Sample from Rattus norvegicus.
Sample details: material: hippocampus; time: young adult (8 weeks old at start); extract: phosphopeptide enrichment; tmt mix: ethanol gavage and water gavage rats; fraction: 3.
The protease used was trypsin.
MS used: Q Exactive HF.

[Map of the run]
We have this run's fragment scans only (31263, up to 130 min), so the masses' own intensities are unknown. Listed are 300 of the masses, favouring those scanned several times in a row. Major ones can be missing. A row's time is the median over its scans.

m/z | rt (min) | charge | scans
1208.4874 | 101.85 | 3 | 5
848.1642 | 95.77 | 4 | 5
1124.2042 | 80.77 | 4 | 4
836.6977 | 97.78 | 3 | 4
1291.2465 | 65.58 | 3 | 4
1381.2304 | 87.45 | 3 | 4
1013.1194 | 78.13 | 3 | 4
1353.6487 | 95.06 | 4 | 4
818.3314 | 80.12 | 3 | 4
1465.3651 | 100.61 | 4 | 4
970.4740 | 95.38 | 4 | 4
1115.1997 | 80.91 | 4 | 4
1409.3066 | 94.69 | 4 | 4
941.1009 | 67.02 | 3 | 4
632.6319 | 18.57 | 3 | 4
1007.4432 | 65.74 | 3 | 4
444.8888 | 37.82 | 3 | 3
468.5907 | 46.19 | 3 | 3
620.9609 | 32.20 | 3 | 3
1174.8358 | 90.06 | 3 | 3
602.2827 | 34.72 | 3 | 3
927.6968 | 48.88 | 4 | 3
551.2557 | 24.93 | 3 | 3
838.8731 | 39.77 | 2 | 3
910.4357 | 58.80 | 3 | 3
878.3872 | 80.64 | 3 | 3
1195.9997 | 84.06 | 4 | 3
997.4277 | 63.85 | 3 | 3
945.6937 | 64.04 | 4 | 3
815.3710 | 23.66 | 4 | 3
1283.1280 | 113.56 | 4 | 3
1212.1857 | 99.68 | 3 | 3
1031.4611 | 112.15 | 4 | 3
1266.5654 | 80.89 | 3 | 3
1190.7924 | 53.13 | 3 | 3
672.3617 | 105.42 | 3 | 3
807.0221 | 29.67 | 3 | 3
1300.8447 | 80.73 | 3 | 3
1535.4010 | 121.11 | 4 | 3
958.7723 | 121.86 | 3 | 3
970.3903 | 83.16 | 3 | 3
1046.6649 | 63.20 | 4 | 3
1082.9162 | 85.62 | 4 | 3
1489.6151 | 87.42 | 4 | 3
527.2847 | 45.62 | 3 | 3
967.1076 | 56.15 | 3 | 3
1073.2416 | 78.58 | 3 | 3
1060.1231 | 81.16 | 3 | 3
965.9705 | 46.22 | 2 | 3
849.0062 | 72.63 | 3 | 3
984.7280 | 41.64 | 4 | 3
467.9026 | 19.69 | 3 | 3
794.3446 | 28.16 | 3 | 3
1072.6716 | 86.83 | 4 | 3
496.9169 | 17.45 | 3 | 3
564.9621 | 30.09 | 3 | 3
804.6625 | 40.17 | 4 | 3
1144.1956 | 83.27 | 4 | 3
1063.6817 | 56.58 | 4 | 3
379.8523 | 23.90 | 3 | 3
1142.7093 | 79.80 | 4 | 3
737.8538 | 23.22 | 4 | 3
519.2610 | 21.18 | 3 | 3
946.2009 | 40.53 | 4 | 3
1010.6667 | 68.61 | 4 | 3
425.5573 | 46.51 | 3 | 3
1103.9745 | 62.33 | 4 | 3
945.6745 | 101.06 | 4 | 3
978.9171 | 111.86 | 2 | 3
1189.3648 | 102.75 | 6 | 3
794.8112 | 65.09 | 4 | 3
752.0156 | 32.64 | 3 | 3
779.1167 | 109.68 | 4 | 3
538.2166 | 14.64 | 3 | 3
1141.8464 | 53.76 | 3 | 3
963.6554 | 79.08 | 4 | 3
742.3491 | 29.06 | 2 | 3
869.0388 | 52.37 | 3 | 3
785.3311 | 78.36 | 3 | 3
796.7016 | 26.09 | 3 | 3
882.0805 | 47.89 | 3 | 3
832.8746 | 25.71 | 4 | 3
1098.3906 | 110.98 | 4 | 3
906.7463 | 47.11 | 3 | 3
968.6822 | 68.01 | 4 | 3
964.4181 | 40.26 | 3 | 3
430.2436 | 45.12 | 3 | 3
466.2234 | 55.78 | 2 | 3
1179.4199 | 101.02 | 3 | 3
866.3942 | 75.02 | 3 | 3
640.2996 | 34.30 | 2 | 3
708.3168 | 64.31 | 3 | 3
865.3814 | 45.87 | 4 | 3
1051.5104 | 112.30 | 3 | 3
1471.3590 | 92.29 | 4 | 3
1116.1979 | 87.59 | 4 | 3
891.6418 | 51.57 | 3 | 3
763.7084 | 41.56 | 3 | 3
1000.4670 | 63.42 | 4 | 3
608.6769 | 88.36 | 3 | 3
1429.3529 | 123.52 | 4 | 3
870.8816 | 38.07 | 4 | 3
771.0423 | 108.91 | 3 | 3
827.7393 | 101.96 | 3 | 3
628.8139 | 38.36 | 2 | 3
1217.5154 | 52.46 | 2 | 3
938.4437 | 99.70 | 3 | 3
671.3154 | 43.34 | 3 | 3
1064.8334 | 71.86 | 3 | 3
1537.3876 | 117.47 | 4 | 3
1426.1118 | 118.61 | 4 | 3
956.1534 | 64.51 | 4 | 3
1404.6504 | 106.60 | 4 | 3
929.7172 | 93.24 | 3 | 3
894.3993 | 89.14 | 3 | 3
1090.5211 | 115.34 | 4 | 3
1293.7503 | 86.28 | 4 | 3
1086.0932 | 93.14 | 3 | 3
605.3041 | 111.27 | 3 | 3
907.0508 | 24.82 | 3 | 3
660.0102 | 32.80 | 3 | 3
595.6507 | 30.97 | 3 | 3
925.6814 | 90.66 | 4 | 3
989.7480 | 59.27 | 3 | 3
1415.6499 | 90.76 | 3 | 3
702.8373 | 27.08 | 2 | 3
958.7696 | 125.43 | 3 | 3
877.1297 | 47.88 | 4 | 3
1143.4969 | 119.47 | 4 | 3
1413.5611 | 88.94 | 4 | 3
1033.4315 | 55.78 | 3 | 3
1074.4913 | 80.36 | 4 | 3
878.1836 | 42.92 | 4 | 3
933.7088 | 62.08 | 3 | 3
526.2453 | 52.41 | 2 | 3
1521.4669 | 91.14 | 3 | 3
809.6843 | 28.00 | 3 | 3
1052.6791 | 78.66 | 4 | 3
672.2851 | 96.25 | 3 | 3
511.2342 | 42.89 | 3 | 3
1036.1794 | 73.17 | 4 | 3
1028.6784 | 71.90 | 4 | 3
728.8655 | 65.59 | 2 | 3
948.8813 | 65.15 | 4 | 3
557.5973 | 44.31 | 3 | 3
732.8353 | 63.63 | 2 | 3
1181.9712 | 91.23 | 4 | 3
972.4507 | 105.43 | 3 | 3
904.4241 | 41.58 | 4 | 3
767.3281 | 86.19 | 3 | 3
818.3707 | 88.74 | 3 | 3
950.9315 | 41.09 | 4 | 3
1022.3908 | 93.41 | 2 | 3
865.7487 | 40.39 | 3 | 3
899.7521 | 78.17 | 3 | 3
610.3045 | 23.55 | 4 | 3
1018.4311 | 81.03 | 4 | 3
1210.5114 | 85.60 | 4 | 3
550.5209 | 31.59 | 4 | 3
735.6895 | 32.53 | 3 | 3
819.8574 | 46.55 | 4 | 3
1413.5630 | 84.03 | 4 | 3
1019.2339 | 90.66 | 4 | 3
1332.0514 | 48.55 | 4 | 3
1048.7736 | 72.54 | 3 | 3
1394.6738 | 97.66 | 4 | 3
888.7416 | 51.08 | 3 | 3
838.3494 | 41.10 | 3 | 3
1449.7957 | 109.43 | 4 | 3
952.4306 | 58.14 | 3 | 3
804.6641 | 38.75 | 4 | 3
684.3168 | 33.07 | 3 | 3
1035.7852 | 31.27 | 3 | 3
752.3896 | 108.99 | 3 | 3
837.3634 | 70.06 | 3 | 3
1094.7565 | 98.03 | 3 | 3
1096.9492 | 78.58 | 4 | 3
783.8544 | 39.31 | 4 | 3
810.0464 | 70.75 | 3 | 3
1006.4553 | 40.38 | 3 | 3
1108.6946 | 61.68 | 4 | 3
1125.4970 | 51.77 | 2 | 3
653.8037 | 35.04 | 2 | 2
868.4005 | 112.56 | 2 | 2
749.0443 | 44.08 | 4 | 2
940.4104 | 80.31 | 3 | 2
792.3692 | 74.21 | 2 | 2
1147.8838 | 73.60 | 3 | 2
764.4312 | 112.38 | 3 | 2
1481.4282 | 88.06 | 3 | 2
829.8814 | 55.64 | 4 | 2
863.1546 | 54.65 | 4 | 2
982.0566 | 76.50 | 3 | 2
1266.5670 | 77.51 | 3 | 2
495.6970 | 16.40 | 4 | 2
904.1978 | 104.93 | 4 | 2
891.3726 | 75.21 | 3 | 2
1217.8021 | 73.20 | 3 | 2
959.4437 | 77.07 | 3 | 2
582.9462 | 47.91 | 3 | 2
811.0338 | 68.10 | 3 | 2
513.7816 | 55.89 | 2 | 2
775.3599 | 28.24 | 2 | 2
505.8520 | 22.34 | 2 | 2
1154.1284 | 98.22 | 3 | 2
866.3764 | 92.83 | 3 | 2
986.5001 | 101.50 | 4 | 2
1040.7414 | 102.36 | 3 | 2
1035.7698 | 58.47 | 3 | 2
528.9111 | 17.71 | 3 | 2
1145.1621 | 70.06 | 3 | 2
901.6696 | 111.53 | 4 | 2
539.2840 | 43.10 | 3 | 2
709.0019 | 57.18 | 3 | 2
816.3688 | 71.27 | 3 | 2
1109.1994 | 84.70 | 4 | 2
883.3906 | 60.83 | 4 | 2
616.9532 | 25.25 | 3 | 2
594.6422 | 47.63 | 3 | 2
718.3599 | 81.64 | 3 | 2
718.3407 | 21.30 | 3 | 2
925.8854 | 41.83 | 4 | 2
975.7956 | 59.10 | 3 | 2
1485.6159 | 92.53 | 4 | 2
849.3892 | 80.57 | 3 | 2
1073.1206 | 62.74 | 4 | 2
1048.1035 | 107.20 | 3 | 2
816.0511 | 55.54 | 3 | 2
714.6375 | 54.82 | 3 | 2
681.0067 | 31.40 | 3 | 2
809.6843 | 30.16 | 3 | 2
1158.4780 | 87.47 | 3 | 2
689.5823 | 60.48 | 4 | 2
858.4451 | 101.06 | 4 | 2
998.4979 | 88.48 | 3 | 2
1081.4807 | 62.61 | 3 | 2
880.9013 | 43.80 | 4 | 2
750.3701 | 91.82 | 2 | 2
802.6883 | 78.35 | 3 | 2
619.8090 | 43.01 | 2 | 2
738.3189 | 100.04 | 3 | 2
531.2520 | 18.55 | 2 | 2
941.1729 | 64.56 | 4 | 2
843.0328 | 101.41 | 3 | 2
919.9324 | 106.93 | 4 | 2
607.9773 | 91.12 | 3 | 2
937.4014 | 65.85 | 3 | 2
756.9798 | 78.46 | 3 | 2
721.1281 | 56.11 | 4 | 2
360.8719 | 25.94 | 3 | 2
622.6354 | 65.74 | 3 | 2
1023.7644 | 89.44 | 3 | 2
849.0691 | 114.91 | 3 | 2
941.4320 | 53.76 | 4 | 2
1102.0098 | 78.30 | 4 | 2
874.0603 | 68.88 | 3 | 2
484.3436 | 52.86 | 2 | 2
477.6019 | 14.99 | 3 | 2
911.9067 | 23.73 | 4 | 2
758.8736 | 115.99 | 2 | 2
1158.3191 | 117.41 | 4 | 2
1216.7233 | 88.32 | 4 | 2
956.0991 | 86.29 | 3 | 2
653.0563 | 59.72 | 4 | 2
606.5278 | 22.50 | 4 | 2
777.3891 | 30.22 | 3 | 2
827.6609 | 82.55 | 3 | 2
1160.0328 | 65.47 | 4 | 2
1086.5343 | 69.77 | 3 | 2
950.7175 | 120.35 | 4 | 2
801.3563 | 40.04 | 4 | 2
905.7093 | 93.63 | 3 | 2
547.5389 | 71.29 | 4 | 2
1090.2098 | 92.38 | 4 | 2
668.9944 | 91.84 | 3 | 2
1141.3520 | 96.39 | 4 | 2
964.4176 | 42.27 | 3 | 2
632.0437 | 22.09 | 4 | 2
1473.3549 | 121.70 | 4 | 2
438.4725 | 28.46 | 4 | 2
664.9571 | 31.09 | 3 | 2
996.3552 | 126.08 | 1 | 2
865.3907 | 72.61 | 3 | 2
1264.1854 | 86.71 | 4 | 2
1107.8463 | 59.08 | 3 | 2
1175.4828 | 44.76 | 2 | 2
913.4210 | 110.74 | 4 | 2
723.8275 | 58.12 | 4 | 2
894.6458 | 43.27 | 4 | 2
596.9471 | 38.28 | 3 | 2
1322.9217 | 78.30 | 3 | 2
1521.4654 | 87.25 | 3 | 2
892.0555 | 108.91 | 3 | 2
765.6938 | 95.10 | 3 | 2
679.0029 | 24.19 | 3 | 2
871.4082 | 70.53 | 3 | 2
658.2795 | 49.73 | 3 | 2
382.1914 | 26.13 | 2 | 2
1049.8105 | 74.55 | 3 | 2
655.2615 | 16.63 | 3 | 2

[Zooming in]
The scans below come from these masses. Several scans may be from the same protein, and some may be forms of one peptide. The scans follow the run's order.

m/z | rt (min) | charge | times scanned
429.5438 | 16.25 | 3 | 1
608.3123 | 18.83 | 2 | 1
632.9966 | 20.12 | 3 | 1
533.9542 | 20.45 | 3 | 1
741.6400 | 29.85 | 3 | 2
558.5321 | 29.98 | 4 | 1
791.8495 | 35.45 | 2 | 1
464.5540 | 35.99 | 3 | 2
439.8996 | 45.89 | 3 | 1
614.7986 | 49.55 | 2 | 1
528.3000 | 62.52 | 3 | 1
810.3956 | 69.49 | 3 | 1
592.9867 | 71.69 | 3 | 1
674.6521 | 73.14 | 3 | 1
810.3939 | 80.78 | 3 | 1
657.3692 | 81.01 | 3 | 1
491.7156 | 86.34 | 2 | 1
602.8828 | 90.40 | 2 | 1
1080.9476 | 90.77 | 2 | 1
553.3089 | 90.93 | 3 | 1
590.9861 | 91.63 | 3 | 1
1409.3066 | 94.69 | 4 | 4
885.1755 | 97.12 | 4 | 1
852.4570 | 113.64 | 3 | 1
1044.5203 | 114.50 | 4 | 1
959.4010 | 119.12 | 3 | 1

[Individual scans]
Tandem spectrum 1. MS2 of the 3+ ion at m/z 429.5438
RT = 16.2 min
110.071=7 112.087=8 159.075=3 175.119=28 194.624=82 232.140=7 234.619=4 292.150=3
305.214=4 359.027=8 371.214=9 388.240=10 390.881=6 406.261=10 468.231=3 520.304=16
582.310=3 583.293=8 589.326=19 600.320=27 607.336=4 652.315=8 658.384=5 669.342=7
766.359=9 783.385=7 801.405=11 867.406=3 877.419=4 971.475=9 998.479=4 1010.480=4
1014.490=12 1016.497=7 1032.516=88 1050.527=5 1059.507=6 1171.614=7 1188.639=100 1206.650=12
ID: [TMTpro]-TNS[Phospho]PDGRR
Chance of being right: 0.99
From: Synaptotagmin-17 (Syt17, Q62807)
Matched peaks:
* 112.087 = R-NH3 immonium
* 175.119 = y1
* 194.624 = y3^2
* 292.150 = y5-NH3^2
* 305.214 = intact tag
* 371.214 = y3-NH3
* 388.240 = y3
* 406.261 = b1
* 520.304 = b2
* 582.310 = y5-H2O
* 583.293 = y5-NH3
* 589.326 = b3-H3PO4
* 600.320 = y5
* 669.342 = y6-H3PO4
* 783.385 = y7-H3PO4
* 801.405 = b5-H3PO4

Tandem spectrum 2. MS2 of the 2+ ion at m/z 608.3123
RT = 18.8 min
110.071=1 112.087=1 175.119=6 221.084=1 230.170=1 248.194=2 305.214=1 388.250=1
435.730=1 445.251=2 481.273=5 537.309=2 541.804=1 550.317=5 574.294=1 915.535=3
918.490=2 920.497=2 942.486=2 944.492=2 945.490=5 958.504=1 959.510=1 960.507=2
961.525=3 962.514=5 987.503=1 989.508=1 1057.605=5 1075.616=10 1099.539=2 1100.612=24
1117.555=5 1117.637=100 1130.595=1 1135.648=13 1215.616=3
ID: [TMTpro]-T[Phospho]REGNVR
Chance of being right: 0.90
From: Guanine nucleotide-binding protein G(I)/G(S)/G(T) subunit beta-1 (Gnb1, P54311) (or a close relative)
Matched peaks:
* 112.087 = R-NH3 immonium
* 175.119 = y1
* 305.214 = intact tag
* 445.251 = y4
* 574.294 = y5
* 1215.616 = precursor

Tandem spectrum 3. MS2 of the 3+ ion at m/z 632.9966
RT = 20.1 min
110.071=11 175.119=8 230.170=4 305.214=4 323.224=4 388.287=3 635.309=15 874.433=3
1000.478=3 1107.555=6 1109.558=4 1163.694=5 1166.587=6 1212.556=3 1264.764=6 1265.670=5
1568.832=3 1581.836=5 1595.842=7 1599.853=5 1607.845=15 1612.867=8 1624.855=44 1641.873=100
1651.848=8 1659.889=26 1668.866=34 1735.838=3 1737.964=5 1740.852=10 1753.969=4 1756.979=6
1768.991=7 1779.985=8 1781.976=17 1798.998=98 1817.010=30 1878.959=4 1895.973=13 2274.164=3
ID: [TMTpro]-RS[Phospho]SK[TMTpro]DTSTGGGR
Chance of being right: 0.30
Lower-ranked matches: [TMTpro]-RSS[Phospho]K[TMTpro]DTSTGGGR - 0.30; another sequence or form - 0.40
The doubt is over which residue is modified.
From: Glutamate receptor ionotropic, NMDA 1 (Grin1, P35439), if the peptide is right
Matched peaks for the first candidate:
* 175.119 = y1
* 305.214 = intact tag
* 635.309 = y7

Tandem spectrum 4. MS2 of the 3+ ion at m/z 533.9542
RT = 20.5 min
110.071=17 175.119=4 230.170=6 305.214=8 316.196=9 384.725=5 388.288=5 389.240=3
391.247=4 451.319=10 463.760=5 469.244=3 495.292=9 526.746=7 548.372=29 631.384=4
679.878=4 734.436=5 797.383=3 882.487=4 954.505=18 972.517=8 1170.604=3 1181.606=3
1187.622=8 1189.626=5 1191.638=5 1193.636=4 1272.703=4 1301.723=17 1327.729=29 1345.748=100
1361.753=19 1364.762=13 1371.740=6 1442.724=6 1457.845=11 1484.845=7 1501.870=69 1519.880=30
ID: [TMTpro]-RTS[Phospho]HGEPK[TMTpro]
Chance of being right: 0.60
Lower-ranked matches: [TMTpro]-RT[Phospho]SHGEPK[TMTpro] - 0.40
The doubt is over which residue is modified.
From: LIM and calponin homology domains 1 (Limch1, A0A8I5XVC5)
Matched peaks for the first candidate:
* 110.071 = H immonium
* 305.214 = intact tag
* 316.196 = b3-H3PO4^2
* 384.725 = b4-H3PO4^2
* 451.319 = y1
* 526.746 = b6^2
* 548.372 = y2
* 631.384 = b3-H3PO4
* 734.436 = y4
* 954.505 = b6-H3PO4

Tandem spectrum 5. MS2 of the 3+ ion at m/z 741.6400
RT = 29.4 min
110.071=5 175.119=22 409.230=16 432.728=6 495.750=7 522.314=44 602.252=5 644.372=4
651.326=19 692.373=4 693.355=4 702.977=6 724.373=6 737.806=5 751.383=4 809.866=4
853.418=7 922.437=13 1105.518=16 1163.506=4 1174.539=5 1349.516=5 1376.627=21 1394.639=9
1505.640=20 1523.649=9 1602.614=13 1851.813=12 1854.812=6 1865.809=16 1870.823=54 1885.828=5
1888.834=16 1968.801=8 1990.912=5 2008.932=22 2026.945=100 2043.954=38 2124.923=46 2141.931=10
ID: [TMTpro]-GSSDGRGS[Phospho]DS[Phospho]ESDLPHR
Chance of being right: 0.98
From: LIM and calponin homology domains 1 (Limch1, A0A8I5XVC5)
Matched peaks:
* 110.071 = H immonium
* 175.119 = y1
* 409.230 = y3
* 432.728 = b6^2
* 495.750 = b8-H3PO4^2
* 522.314 = y4
* 602.252 = b9^2
* 651.326 = b4
* 724.373 = y6
* 737.806 = y13-H3PO4^2
* 853.418 = y7
* 922.437 = y8-H3PO4
* 1105.518 = b9-H3PO4

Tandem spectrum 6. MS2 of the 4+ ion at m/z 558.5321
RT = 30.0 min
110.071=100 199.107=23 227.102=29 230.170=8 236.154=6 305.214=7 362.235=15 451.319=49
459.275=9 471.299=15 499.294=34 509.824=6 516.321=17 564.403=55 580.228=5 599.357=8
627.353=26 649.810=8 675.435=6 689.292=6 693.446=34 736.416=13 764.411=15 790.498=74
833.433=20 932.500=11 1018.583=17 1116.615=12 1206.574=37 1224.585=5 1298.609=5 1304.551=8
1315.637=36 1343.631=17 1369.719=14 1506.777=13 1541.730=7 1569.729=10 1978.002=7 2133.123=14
ID: [TMTpro]-GHQHS[Phospho]VC[Carbamidomethyl]NHPELK[TMTpro]
Chance of being right: 0.99
From: Protein ZNF365 (Znf365, Q5PQS2)
Matched peaks:
* 110.071 = H immonium
* 199.107 = internal-PE-CO
* 227.102 = internal-PE
* 305.214 = intact tag
* 362.235 = b1
* 451.319 = y1
* 471.299 = a2
* 499.294 = b2
* 564.403 = y2
* 599.357 = a3
* 627.353 = b3
* 675.435 = y3-H2O
* 693.446 = y3
* 736.416 = a4
* 764.411 = b4
* 790.498 = y4
* 833.433 = b5-H3PO4
* 932.500 = b6-H3PO4
* 1206.574 = b8-H3PO4
* 1304.551 = b8
* 1343.631 = b9-H3PO4
* 1369.719 = y9-H3PO4
* 1506.777 = y10-H3PO4
* 1569.729 = b11-H3PO4

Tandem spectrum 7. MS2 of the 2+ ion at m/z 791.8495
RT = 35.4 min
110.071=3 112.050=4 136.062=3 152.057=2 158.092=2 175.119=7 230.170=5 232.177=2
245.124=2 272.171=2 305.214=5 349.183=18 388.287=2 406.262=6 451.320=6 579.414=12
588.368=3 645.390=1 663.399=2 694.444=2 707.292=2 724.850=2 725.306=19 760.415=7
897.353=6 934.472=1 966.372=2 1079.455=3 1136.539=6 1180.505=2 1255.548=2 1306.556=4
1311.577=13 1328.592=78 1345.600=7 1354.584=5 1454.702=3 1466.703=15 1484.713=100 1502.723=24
ID: [TMTpro]-TLS[Phospho]GDSSSDSSR
Chance of being right: 0.99
From: [histone H3]-dimethyl-L-lysine(36) demethylase (Kdm2a, A6HYX1)
Matched peaks:
* 158.092 = y1-NH3
* 175.119 = y1
* 245.124 = y2-NH3
* 305.214 = intact tag
* 349.183 = y3
* 406.262 = b1
* 588.368 = b3-H3PO4
* 645.390 = b4-H3PO4
* 707.292 = y7-H2O
* 725.306 = y7
* 760.415 = b5-H3PO4
* 897.353 = y9
* 934.472 = b7-H3PO4
* 966.372 = y10-H3PO4
* 1079.455 = y11-H3PO4
* 1136.539 = b9-H3PO4

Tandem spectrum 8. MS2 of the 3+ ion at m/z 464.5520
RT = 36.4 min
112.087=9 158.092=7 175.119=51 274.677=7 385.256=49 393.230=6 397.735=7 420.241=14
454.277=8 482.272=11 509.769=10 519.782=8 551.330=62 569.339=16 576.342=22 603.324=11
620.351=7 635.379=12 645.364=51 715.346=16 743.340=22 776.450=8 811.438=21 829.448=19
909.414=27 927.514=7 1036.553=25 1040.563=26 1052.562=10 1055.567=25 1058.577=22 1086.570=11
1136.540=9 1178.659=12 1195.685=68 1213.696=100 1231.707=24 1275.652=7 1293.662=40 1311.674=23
ID: [TMTpro]-DRS[Phospho]PS[Phospho]PLR
Chance of being right: 0.99
From: Calcium-regulated heat stable protein 1 (Carhsp1, Q9WU49)
Matched peaks:
* 112.087 = R-NH3 immonium
* 158.092 = y1-NH3
* 175.119 = y1
* 385.256 = y3
* 420.241 = b1
* 454.277 = y4-H3PO4
* 551.330 = y5-H3PO4
* 576.342 = b2
* 645.364 = b3-H3PO4
* 715.346 = a3
* 743.340 = b3
* 909.414 = b5-H3PO4

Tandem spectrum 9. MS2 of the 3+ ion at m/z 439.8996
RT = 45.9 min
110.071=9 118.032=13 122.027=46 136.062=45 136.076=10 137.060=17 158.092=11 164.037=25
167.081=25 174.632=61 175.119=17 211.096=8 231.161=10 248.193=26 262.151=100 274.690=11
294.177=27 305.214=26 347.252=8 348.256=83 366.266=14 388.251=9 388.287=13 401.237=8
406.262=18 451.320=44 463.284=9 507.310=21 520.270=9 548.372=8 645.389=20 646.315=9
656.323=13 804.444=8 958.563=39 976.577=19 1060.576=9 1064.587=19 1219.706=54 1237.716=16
ID: [TMTpro]-RISS[Phospho]LDSR
Chance of being right: 0.60
Lower-ranked matches: [TMTpro]-RIS[Phospho]SLDSR - 0.35
The doubt is over which residue is modified.
From: Synaptotagmin-17 (Syt17, Q62807)
Matched peaks for the first candidate:
* 158.092 = y1-NH3
* 175.119 = y1
* 231.161 = b1^2
* 262.151 = y2
* 305.214 = intact tag
* 520.270 = b6-NH3^2
* 646.315 = y6-H3PO4
* 958.563 = b6-H3PO4

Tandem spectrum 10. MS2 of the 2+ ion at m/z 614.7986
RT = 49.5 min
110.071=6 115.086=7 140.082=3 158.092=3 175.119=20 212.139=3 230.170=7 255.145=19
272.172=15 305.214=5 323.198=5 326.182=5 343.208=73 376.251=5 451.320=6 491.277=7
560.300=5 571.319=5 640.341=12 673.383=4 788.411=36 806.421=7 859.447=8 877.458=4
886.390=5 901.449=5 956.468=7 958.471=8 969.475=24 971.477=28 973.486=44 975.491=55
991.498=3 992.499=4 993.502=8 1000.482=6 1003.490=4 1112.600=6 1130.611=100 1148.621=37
ID: [TMTpro]-ADS[Phospho]LDAPR
Chance of being right: 0.99
From: Protein ZNF365 (Znf365, Q5PQS2)
Matched peaks:
* 158.092 = y1-NH3
* 175.119 = y1
* 255.145 = y2-NH3
* 272.172 = y2
* 305.214 = intact tag
* 326.182 = y3-NH3
* 343.208 = y3
* 376.251 = b1
* 491.277 = b2
* 560.300 = b3-H3PO4
* 571.319 = y5
* 640.341 = y6-H3PO4
* 673.383 = b4-H3PO4
* 788.411 = b5-H3PO4
* 859.447 = b6-H3PO4
* 886.390 = b5

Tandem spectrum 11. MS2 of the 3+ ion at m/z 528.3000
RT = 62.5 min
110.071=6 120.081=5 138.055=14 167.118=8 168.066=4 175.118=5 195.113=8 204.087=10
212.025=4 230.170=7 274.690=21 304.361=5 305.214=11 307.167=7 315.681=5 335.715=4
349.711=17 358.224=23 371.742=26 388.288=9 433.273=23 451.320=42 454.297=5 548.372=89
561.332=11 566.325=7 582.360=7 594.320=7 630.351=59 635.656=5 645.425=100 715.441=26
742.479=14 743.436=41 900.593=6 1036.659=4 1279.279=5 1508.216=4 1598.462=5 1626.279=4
ID: [TMTpro]-QQS[Phospho]LPPPK[TMTpro]
Chance of being right: 0.99
From: LIM and calponin homology domains 1 (Limch1, A0A8I5XVC5)
Matched peaks:
* 167.118 = internal-PP-CO
* 195.113 = internal-PP
* 274.690 = y2^2
* 305.214 = intact tag
* 371.742 = y4^2
* 433.273 = b1
* 451.320 = y1
* 548.372 = y2
* 561.332 = b2
* 630.351 = b3-H3PO4
* 645.425 = y3
* 742.479 = y4
* 743.436 = b4-H3PO4

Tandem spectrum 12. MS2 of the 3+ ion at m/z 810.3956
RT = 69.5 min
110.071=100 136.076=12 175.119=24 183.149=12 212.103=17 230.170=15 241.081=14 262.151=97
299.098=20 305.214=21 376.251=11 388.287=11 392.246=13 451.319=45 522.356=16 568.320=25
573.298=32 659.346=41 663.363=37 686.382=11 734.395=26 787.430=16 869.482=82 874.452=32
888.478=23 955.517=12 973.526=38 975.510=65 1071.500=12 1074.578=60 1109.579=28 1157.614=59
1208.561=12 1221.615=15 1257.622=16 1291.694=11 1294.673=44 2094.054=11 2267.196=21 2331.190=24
ID: [TMTpro]-STS[Phospho]TPNVHM[Oxidation]VSTTLPVDSR
Chance of being right: 0.50
Lower-ranked matches: [TMTpro]-STST[Phospho]PNVHM[Oxidation]VSTTLPVDSR - 0.30; [TMTpro]-ST[Phospho]STPNVHM[Oxidation]VSTTLPVDSR - 0.15
The doubt is over which residue is modified.
From: RAF proto-oncogene serine/threonine-protein kinase (Raf1, P11345)
Matched peaks for the first candidate:
* 110.071 = H immonium
* 175.119 = y1
* 212.103 = internal-PN
* 262.151 = y2
* 305.214 = intact tag
* 392.246 = b1
* 573.298 = y5
* 663.363 = b4-H3PO4
* 686.382 = y6
* 787.430 = y7
* 874.452 = b6-H3PO4
* 888.478 = y8
* 973.526 = b7-H3PO4
* 975.510 = y9
* 1071.500 = b7
* 1074.578 = y10
* 1157.614 = y11-CH4SO
* 1208.561 = b8
* 1221.615 = y11
* 1257.622 = b9-H3PO4
* 1294.673 = y12-CH4SO

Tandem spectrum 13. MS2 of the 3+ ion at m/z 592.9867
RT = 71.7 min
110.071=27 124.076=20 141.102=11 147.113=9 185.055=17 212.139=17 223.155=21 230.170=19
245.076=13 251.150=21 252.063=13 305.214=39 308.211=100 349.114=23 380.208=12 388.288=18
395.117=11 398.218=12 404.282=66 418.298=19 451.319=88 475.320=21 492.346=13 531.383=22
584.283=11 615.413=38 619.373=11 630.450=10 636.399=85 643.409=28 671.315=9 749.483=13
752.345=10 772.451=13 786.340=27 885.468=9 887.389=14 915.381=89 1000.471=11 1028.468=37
ID: HIFGESDELIGQK[TMTpro]
Chance of being right: 0.99
From: Triosephosphate isomerase (Tpi1, P48500)
Matched peaks:
* 110.071 = H immonium
* 223.155 = a2
* 245.076 = internal-DE
* 251.150 = b2
* 305.214 = intact tag
* 380.208 = b3-H2O
* 398.218 = b3
* 451.319 = y1
* 584.283 = b5
* 619.373 = y3-NH3
* 636.399 = y3
* 671.315 = b6
* 749.483 = y4
* 786.340 = b7
* 887.389 = a8
* 915.381 = b8
* 1000.471 = a9
* 1028.468 = b9

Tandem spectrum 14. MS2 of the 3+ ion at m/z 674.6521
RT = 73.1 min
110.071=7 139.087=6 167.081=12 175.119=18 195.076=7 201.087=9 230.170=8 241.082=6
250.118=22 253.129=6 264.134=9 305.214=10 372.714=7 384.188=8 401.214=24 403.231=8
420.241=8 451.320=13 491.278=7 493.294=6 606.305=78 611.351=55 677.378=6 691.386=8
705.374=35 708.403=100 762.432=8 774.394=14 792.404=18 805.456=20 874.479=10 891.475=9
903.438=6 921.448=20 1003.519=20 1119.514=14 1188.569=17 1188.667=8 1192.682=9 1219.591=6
ID: [TMTpro]-DADVSEES[Phospho]PPPLPER
Chance of being right: 0.99
From: Tyrosine-protein phosphatase non-receptor type 12 (Ptpn12, A6K5C4)
Matched peaks:
* 175.119 = y1
* 305.214 = intact tag
* 384.188 = y3-NH3
* 401.214 = y3
* 403.231 = y7^2
* 420.241 = b1
* 491.278 = b2
* 606.305 = b3
* 611.351 = y5
* 677.378 = a4
* 705.374 = b4
* 708.403 = y6
* 774.394 = b5-H2O
* 792.404 = b5
* 805.456 = y7
* 874.479 = y8-H3PO4
* 903.438 = b6-H2O
* 921.448 = b6
* 1003.519 = y9-H3PO4
* 1119.514 = b8-H3PO4
* 1219.591 = y11-H3PO4

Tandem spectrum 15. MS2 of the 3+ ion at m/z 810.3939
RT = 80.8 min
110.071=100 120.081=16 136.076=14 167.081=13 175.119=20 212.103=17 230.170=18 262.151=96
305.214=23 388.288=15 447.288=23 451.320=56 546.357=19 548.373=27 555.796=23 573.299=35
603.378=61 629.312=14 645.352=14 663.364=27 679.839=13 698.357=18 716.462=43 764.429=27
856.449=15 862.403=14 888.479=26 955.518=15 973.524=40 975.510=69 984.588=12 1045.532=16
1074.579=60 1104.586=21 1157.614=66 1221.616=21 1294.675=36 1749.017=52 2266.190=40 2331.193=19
ID: [TMTpro]-STS[Phospho]TPNVHM[Oxidation]VSTTLPVDSR
Chance of being right: 0.35
Lower-ranked matches: [TMTpro]-S[Phospho]TSTPNVHM[Oxidation]VSTTLPVDSR - 0.30; [TMTpro]-STST[Phospho]PNVHM[Oxidation]VSTTLPVDSR - 0.20; [TMTpro]-ST[Phospho]STPNVHM[Oxidation]VSTTLPVDSR - 0.15
The doubt is over which residue is modified.
From: RAF proto-oncogene serine/threonine-protein kinase (Raf1, P11345)
Matched peaks for the first candidate:
* 110.071 = H immonium
* 175.119 = y1
* 212.103 = internal-PN
* 262.151 = y2
* 305.214 = intact tag
* 555.796 = b8-H3PO4^2
* 573.299 = y5
* 629.312 = b9-H3PO4^2
* 663.364 = b4-H3PO4
* 679.839 = y12^2
* 888.479 = y8
* 973.524 = b7-H3PO4
* 975.510 = y9
* 1074.579 = y10
* 1157.614 = y11-CH4SO
* 1221.616 = y11
* 1294.675 = y12-CH4SO

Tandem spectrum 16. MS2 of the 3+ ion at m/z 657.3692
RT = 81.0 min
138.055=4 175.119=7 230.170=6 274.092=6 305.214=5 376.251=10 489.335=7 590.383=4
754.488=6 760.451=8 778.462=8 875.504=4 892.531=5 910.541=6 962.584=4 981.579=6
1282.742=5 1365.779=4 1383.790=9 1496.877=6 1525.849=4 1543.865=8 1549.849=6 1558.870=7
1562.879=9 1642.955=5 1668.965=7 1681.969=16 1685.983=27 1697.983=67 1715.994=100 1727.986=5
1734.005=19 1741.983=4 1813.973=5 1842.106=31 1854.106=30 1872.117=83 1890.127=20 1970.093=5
ID: [TMTpro]-AITSTLASS[Phospho]FK[TMTpro]R
Chance of being right: 0.65
Lower-ranked matches: [TMTpro]-AITSTLAS[Phospho]SFK[TMTpro]R - 0.35
The doubt is over which residue is modified.
From: Glutamate receptor ionotropic, NMDA 1 (Grin1, P35439)
Matched peaks for the first candidate:
* 175.119 = y1
* 305.214 = intact tag
* 376.251 = b1
* 489.335 = b2
* 590.383 = b3
* 754.488 = y3
* 760.451 = b5-H2O
* 778.462 = b5
* 910.541 = y5-H3PO4
* 962.584 = b7
* 981.579 = y6-H3PO4
* 1282.742 = y9-H3PO4
* 1383.790 = y10-H3PO4
* 1496.877 = y11-H3PO4
* 1970.093 = precursor

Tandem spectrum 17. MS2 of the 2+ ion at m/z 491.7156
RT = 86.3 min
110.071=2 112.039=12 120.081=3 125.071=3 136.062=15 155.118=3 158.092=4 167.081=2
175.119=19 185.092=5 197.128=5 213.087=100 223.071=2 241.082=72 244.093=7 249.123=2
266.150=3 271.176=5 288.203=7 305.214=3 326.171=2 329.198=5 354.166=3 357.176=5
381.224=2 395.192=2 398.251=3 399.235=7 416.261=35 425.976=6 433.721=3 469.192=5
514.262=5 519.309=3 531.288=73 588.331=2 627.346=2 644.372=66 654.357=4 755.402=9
ID: [Acetyl]-S[Phospho]ELDQLR
Chance of being right: 0.99
From: Guanine nucleotide-binding protein G(I)/G(S)/G(T) subunit beta-1 (Gnb1, P54311)
Matched peaks:
* 158.092 = y1-NH3
* 175.119 = y1
* 241.082 = b2-H3PO4
* 244.093 = internal-DQ
* 266.150 = y4^2
* 271.176 = y2-NH3
* 288.203 = y2
* 354.166 = b3-H3PO4
* 357.176 = internal-LDQ
* 398.251 = y3-H2O
* 399.235 = y3-NH3
* 416.261 = y3
* 469.192 = b4-H3PO4
* 514.262 = y4-NH3
* 531.288 = y4
* 627.346 = y5-NH3
* 644.372 = y5
* 755.402 = y6-H2O

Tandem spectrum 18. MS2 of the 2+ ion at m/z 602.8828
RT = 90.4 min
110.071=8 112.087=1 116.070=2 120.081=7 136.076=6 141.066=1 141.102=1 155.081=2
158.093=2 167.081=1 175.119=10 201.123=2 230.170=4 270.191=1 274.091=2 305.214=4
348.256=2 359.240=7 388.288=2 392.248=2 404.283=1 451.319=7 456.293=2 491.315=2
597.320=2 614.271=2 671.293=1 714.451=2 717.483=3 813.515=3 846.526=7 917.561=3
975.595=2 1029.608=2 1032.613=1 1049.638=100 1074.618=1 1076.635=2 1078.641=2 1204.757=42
ID: [TMTpro]-SVLLEAIR
Chance of being right: 0.99
From: Actin-binding protein WASF1 (Wasf1, Q5BJU7)
Matched peaks:
* 112.087 = R-NH3 immonium
* 158.093 = y1-NH3
* 175.119 = y1
* 270.191 = y2-H2O
* 305.214 = intact tag
* 359.240 = y3
* 392.248 = b1
* 491.315 = b2
* 714.451 = y6
* 717.483 = b4
* 813.515 = y7
* 846.526 = b5
* 917.561 = b6
* 1204.757 = precursor

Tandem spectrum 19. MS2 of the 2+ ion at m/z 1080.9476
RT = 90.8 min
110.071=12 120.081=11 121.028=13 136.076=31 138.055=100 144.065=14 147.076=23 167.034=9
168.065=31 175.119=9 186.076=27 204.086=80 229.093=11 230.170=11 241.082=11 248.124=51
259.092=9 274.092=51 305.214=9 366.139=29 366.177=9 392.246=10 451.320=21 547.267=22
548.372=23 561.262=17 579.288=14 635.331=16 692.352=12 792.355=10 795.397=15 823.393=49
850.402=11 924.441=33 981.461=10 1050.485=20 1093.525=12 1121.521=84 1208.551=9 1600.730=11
ID: [TMTpro]-SENGMTGS[Phospho]ASS[Phospho]LNNVTQ
Chance of being right: 0.95
From: Fibronectin type III and SPRY domain containing 1-like (Fsd1l, A0A0G2JZ60)
Matched peaks:
* 147.076 = y1
* 248.124 = y2
* 305.214 = intact tag
* 392.246 = b1
* 635.331 = b3
* 692.352 = b4
* 795.397 = a5
* 823.393 = b5
* 924.441 = b6
* 981.461 = b7
* 1050.485 = b8-H3PO4
* 1121.521 = b9-H3PO4
* 1208.551 = b10-H3PO4

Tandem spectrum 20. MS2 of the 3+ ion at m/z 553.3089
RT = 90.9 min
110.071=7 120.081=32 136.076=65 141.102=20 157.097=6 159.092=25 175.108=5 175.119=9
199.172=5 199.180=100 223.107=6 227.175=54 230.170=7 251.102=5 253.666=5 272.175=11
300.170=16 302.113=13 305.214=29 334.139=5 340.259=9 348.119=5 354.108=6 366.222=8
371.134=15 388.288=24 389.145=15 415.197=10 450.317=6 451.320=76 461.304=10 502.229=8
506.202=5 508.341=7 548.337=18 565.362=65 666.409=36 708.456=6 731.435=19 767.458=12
ID: LIIWDSYTTNK[TMTpro]
Chance of being right: 0.99
From: Guanine nucleotide-binding protein G(I)/G(S)/G(T) subunit beta-1 (Gnb1, P54311) (or a close relative)
Matched peaks:
* 136.076 = Y immonium
* 159.092 = W immonium
* 199.180 = a2
* 223.107 = internal-SY-CO
* 227.175 = b2
* 251.102 = internal-SY
* 272.175 = internal-IW-CO
* 300.170 = internal-IW
* 302.113 = internal-WD
* 305.214 = intact tag
* 340.259 = b3
* 371.134 = internal-WDS-H2O
* 389.145 = internal-WDS
* 415.197 = internal-IWD
* 451.320 = y1
* 502.229 = internal-IWDS
* 548.337 = y2-NH3
* 565.362 = y2
* 666.409 = y3
* 767.458 = y4

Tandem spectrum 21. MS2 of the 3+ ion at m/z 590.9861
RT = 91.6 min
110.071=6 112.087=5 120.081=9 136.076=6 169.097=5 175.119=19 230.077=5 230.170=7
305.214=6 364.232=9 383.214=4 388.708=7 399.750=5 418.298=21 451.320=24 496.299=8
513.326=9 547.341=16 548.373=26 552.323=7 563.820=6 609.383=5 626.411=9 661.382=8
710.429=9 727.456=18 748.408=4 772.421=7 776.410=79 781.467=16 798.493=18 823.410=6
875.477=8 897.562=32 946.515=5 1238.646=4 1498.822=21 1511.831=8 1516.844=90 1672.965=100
ID: [TMTpro]-IENDVATILS[Phospho]RR
Chance of being right: 0.98
From: Actin-binding protein WASF1 (Wasf1, Q5BJU7)
Matched peaks:
* 112.087 = R-NH3 immonium
* 175.119 = y1
* 305.214 = intact tag
* 364.232 = y6-H3PO4^2
* 399.750 = y7-H3PO4^2
* 418.298 = b1
* 513.326 = y4-H3PO4
* 547.341 = b2
* 563.820 = y10-H3PO4^2
* 626.411 = y5-H3PO4
* 661.382 = b3
* 727.456 = y6-H3PO4
* 776.410 = b4
* 798.493 = y7-H3PO4
* 875.477 = b5
* 897.562 = y8-H3PO4
* 946.515 = b6

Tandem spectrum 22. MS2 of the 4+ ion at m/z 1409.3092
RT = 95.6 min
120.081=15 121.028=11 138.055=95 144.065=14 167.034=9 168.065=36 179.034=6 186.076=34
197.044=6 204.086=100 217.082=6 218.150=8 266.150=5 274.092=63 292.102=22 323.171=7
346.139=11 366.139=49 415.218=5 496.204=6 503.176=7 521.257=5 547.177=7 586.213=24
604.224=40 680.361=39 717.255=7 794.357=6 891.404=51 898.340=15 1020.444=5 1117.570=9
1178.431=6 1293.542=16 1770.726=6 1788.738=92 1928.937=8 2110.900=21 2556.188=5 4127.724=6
ID: unassigned

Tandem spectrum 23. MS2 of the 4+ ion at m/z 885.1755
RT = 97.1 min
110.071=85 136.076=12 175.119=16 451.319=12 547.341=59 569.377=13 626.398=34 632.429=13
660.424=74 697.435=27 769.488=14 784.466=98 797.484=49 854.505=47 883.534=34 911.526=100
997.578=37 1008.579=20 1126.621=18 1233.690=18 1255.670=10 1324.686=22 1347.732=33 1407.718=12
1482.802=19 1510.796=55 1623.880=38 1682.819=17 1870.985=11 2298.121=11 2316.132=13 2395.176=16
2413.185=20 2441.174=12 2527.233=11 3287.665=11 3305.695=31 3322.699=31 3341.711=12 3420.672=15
ID: [TMTpro]-LEIHGGPPQNYISS[Phospho]HTS[Phospho]EENVSAGPAILR
Chance of being right: 0.55
Lower-ranked matches: [TMTpro]-LEIHGGPPQNYIS[Phospho]SHTS[Phospho]EENVSAGPAILR - 0.25; [TMTpro]-LEIHGGPPQNYISSHT[Phospho]S[Phospho]EENVSAGPAILR - 0.15
The doubt is over which residue is modified.
From: DmX-like protein 1 (Dmxl1, A0A8I5ZU67)
Matched peaks for the first candidate:
* 110.071 = H immonium
* 136.076 = Y immonium
* 175.119 = y1
* 547.341 = b2
* 569.377 = y5
* 626.398 = y6
* 632.429 = a3
* 660.424 = b3
* 697.435 = y7
* 769.488 = a4
* 784.466 = y8
* 797.484 = b4
* 854.505 = b5
* 883.534 = y9
* 911.526 = b6
* 997.578 = y10
* 1008.579 = b7
* 1126.621 = y11
* 1233.690 = b9
* 1255.670 = y12
* 1324.686 = y13-H3PO4
* 1347.732 = b10
* 1482.802 = a11
* 1510.796 = b11
* 1623.880 = b12

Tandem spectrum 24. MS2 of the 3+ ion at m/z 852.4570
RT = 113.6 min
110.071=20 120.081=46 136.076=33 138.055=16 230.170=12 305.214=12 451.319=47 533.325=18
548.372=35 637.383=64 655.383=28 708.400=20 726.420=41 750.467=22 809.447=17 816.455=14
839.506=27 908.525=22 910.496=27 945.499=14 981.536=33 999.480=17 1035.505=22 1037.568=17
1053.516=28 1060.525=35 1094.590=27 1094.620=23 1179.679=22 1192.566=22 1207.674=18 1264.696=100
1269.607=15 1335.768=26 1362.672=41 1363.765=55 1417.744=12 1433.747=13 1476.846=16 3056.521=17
ID: [TMTpro]-VNHALS[Phospho]EGLGVIAC[Carbamidomethyl]IGEK[TMTpro]
Chance of being right: 0.99
From: Triosephosphate isomerase (Tpi1, P48500)
Matched peaks:
* 110.071 = H immonium
* 305.214 = intact tag
* 451.319 = y1
* 637.383 = y3
* 655.383 = b3
* 726.420 = b4
* 750.467 = y4
* 839.506 = b5
* 908.525 = b6-H3PO4
* 910.496 = y5
* 981.536 = y6
* 1037.568 = b7-H3PO4
* 1094.590 = b8-H3PO4
* 1094.620 = y7
* 1192.566 = b8
* 1207.674 = b9-H3PO4
* 1264.696 = b10-H3PO4
* 1362.672 = b10
* 1363.765 = b11-H3PO4
* 1476.846 = b12-H3PO4

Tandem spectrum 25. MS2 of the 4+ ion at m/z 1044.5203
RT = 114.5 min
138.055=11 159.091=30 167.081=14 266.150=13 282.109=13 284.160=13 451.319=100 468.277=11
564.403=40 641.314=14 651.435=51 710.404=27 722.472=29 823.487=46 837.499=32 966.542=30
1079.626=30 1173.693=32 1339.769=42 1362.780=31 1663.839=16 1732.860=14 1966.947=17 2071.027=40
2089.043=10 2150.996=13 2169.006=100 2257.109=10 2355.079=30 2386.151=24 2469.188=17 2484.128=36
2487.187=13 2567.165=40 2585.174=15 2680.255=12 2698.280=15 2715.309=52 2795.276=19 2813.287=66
ID: [TMTpro]-YLELPPRPS[Phospho]PESSESDWETLDPSVLEDASLK[TMTpro]
Chance of being right: 0.95
From: AVL9 cell migration associated (Avl9, A0ABK0LC07)
Matched peaks:
* 159.091 = W immonium
* 266.150 = internal-PSV-H2O
* 284.160 = internal-PSV
* 451.319 = y1
* 468.277 = b1
* 564.403 = y2
* 641.314 = internal-PSVLED
* 651.435 = y3
* 710.404 = b3
* 722.472 = y4
* 823.487 = b4
* 837.499 = y5
* 966.542 = y6
* 1079.626 = y7
* 1173.693 = b7
* 1339.769 = b9-H3PO4
* 1362.780 = y10
* 1663.839 = b11
* 1732.860 = b12-H2O
* 1966.947 = b14
* 2071.027 = b16-H3PO4
* 2150.996 = b16-H2O
* 2169.006 = b16
* 2257.109 = b17-H3PO4
* 2355.079 = b17
* 2386.151 = b18-H3PO4
* 2484.128 = b18
* 2487.187 = b19-H3PO4
* 2567.165 = b19-H2O
* 2585.174 = b19
* 2680.255 = b20-H2O
* 2698.280 = b20
* 2715.309 = b21-H3PO4
* 2795.276 = b21-H2O
* 2813.287 = b21

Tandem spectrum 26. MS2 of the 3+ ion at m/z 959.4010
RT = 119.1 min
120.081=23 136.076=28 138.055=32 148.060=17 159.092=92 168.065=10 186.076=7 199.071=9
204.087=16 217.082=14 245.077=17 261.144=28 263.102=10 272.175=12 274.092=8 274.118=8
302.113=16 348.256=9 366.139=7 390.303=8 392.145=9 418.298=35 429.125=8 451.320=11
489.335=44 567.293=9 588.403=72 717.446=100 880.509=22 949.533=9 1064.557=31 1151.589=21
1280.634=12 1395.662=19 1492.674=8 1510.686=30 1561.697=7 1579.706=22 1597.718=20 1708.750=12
ID: [TMTpro]-IAVEYS[Phospho]DSEDDSEFDEVDWLE
Chance of being right: 0.85
Lower-ranked matches: [TMTpro]-IAVEYSDS[Phospho]EDDSEFDEVDWLE - 0.15
The doubt is over which residue is modified.
From: Actin-binding protein WASF1 (Wasf1, Q5BJU7)
Matched peaks for the first candidate:
* 120.081 = F immonium
* 136.076 = Y immonium
* 148.060 = y1
* 159.092 = W immonium
* 199.071 = internal-SE-H2O
* 217.082 = internal-SE
* 245.077 = internal-ED
* 261.144 = y2
* 263.102 = internal-FD
* 274.118 = internal-DW-CO
* 302.113 = internal-DW
* 390.303 = a1
* 392.145 = internal-EFD
* 418.298 = b1
* 489.335 = b2
* 588.403 = b3
* 717.446 = b4
* 880.509 = b5
* 949.533 = b6-H3PO4
* 1064.557 = b7-H3PO4
* 1151.589 = b8-H3PO4
* 1280.634 = b9-H3PO4
* 1395.662 = b10-H3PO4
* 1510.686 = b11-H3PO4
* 1597.718 = b12-H3PO4

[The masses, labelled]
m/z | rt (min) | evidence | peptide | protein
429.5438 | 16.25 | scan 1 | [TMTpro]-TNS[Phospho]PDGRR | Syt17
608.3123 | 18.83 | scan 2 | [TMTpro]-T[Phospho]REGNVR | Gnb1 (or a close relative)
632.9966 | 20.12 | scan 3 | [TMTpro]-RS[Phospho]SK[TMTpro]DTSTGGGR (only a guess) | Grin1, if the peptide is right
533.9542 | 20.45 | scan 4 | [TMTpro]-RTS[Phospho]HGEPK[TMTpro] (site uncertain) | Limch1
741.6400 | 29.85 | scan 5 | [TMTpro]-GSSDGRGS[Phospho]DS[Phospho]ESDLPHR | Limch1
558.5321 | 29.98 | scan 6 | [TMTpro]-GHQHS[Phospho]VC[Carbamidomethyl]NHPELK[TMTpro] | Znf365
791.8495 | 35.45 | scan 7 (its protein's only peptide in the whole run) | [TMTpro]-TLS[Phospho]GDSSSDSSR | Kdm2a (rests on one peptide)
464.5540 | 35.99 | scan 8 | [TMTpro]-DRS[Phospho]PS[Phospho]PLR | Carhsp1
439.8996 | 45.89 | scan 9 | [TMTpro]-RISS[Phospho]LDSR (site uncertain) | Syt17
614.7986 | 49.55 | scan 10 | [TMTpro]-ADS[Phospho]LDAPR | Znf365
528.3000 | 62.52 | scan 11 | [TMTpro]-QQS[Phospho]LPPPK[TMTpro] | Limch1
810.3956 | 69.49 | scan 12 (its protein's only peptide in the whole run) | [TMTpro]-STS[Phospho]TPNVHM[Oxidation]VSTTLPVDSR (site uncertain) | Raf1 (rests on one peptide)
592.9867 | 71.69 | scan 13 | HIFGESDELIGQK[TMTpro] | Tpi1
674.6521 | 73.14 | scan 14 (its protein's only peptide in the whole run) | [TMTpro]-DADVSEES[Phospho]PPPLPER | Ptpn12 (rests on one peptide)
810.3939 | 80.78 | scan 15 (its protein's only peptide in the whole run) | [TMTpro]-STS[Phospho]TPNVHM[Oxidation]VSTTLPVDSR (site uncertain) | Raf1 (rests on one peptide)
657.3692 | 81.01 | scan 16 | [TMTpro]-AITSTLASS[Phospho]FK[TMTpro]R (site uncertain) | Grin1
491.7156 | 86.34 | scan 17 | [Acetyl]-S[Phospho]ELDQLR | Gnb1
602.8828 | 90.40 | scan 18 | [TMTpro]-SVLLEAIR | Wasf1
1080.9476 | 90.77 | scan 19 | [TMTpro]-SENGMTGS[Phospho]ASS[Phospho]LNNVTQ | Fsd1l
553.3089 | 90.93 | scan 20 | LIIWDSYTTNK[TMTpro] | Gnb1 (or a close relative)
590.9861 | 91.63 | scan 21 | [TMTpro]-IENDVATILS[Phospho]RR | Wasf1
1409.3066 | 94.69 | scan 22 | unlabelled | -
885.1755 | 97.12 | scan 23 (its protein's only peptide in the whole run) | [TMTpro]-LEIHGGPPQNYISS[Phospho]HTS[Phospho]EENVSAGPAILR (site uncertain) | Dmxl1 (rests on one peptide)
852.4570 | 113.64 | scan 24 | [TMTpro]-VNHALS[Phospho]EGLGVIAC[Carbamidomethyl]IGEK[TMTpro] | Tpi1
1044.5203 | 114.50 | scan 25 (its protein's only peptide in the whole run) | [TMTpro]-YLELPPRPS[Phospho]PESSESDWETLDPSVLEDASLK[TMTpro] | Avl9 (rests on one peptide)
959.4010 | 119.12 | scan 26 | [TMTpro]-IAVEYS[Phospho]DSEDDSEFDEVDWLE (site uncertain) | Wasf1

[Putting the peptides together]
- Scans 1 and 9: 2 peptides of Synaptotagmin-17 (Syt17, Q62807). These scans cover residues 86-93 and 108-115 of its 474 residues.
- Scans 2, 17 and 20: 3 peptides of Guanine nucleotide-binding protein G(I)/G(S)/G(T) subunit beta-1 (Gnb1, P54311). These scans cover residues 2-8, 79-89 and 128-134 of its 340 residues. 2 of the peptides could also come from a close relative.
- Scans 4, 5 and 11: 3 peptides of LIM and calponin homology domains 1 (Limch1, A0A8I5XVC5). These scans cover residues 224-240, 254-261 and 941-948 of its 1561 residues.
- Scans 6 and 10: 2 peptides of Protein ZNF365 (Znf365, Q5PQS2). These scans cover residues 137-144 and 325-337 of its 408 residues.
- Scans 13 and 24: 2 peptides of Triosephosphate isomerase (Tpi1, P48500). These scans cover residues 101-131 of its 249 residues.
- Scans 18, 21 and 26: 3 peptides of Actin-binding protein WASF1 (Wasf1, Q5BJU7). These scans cover residues 499-506 and 527-559 of its 559 residues.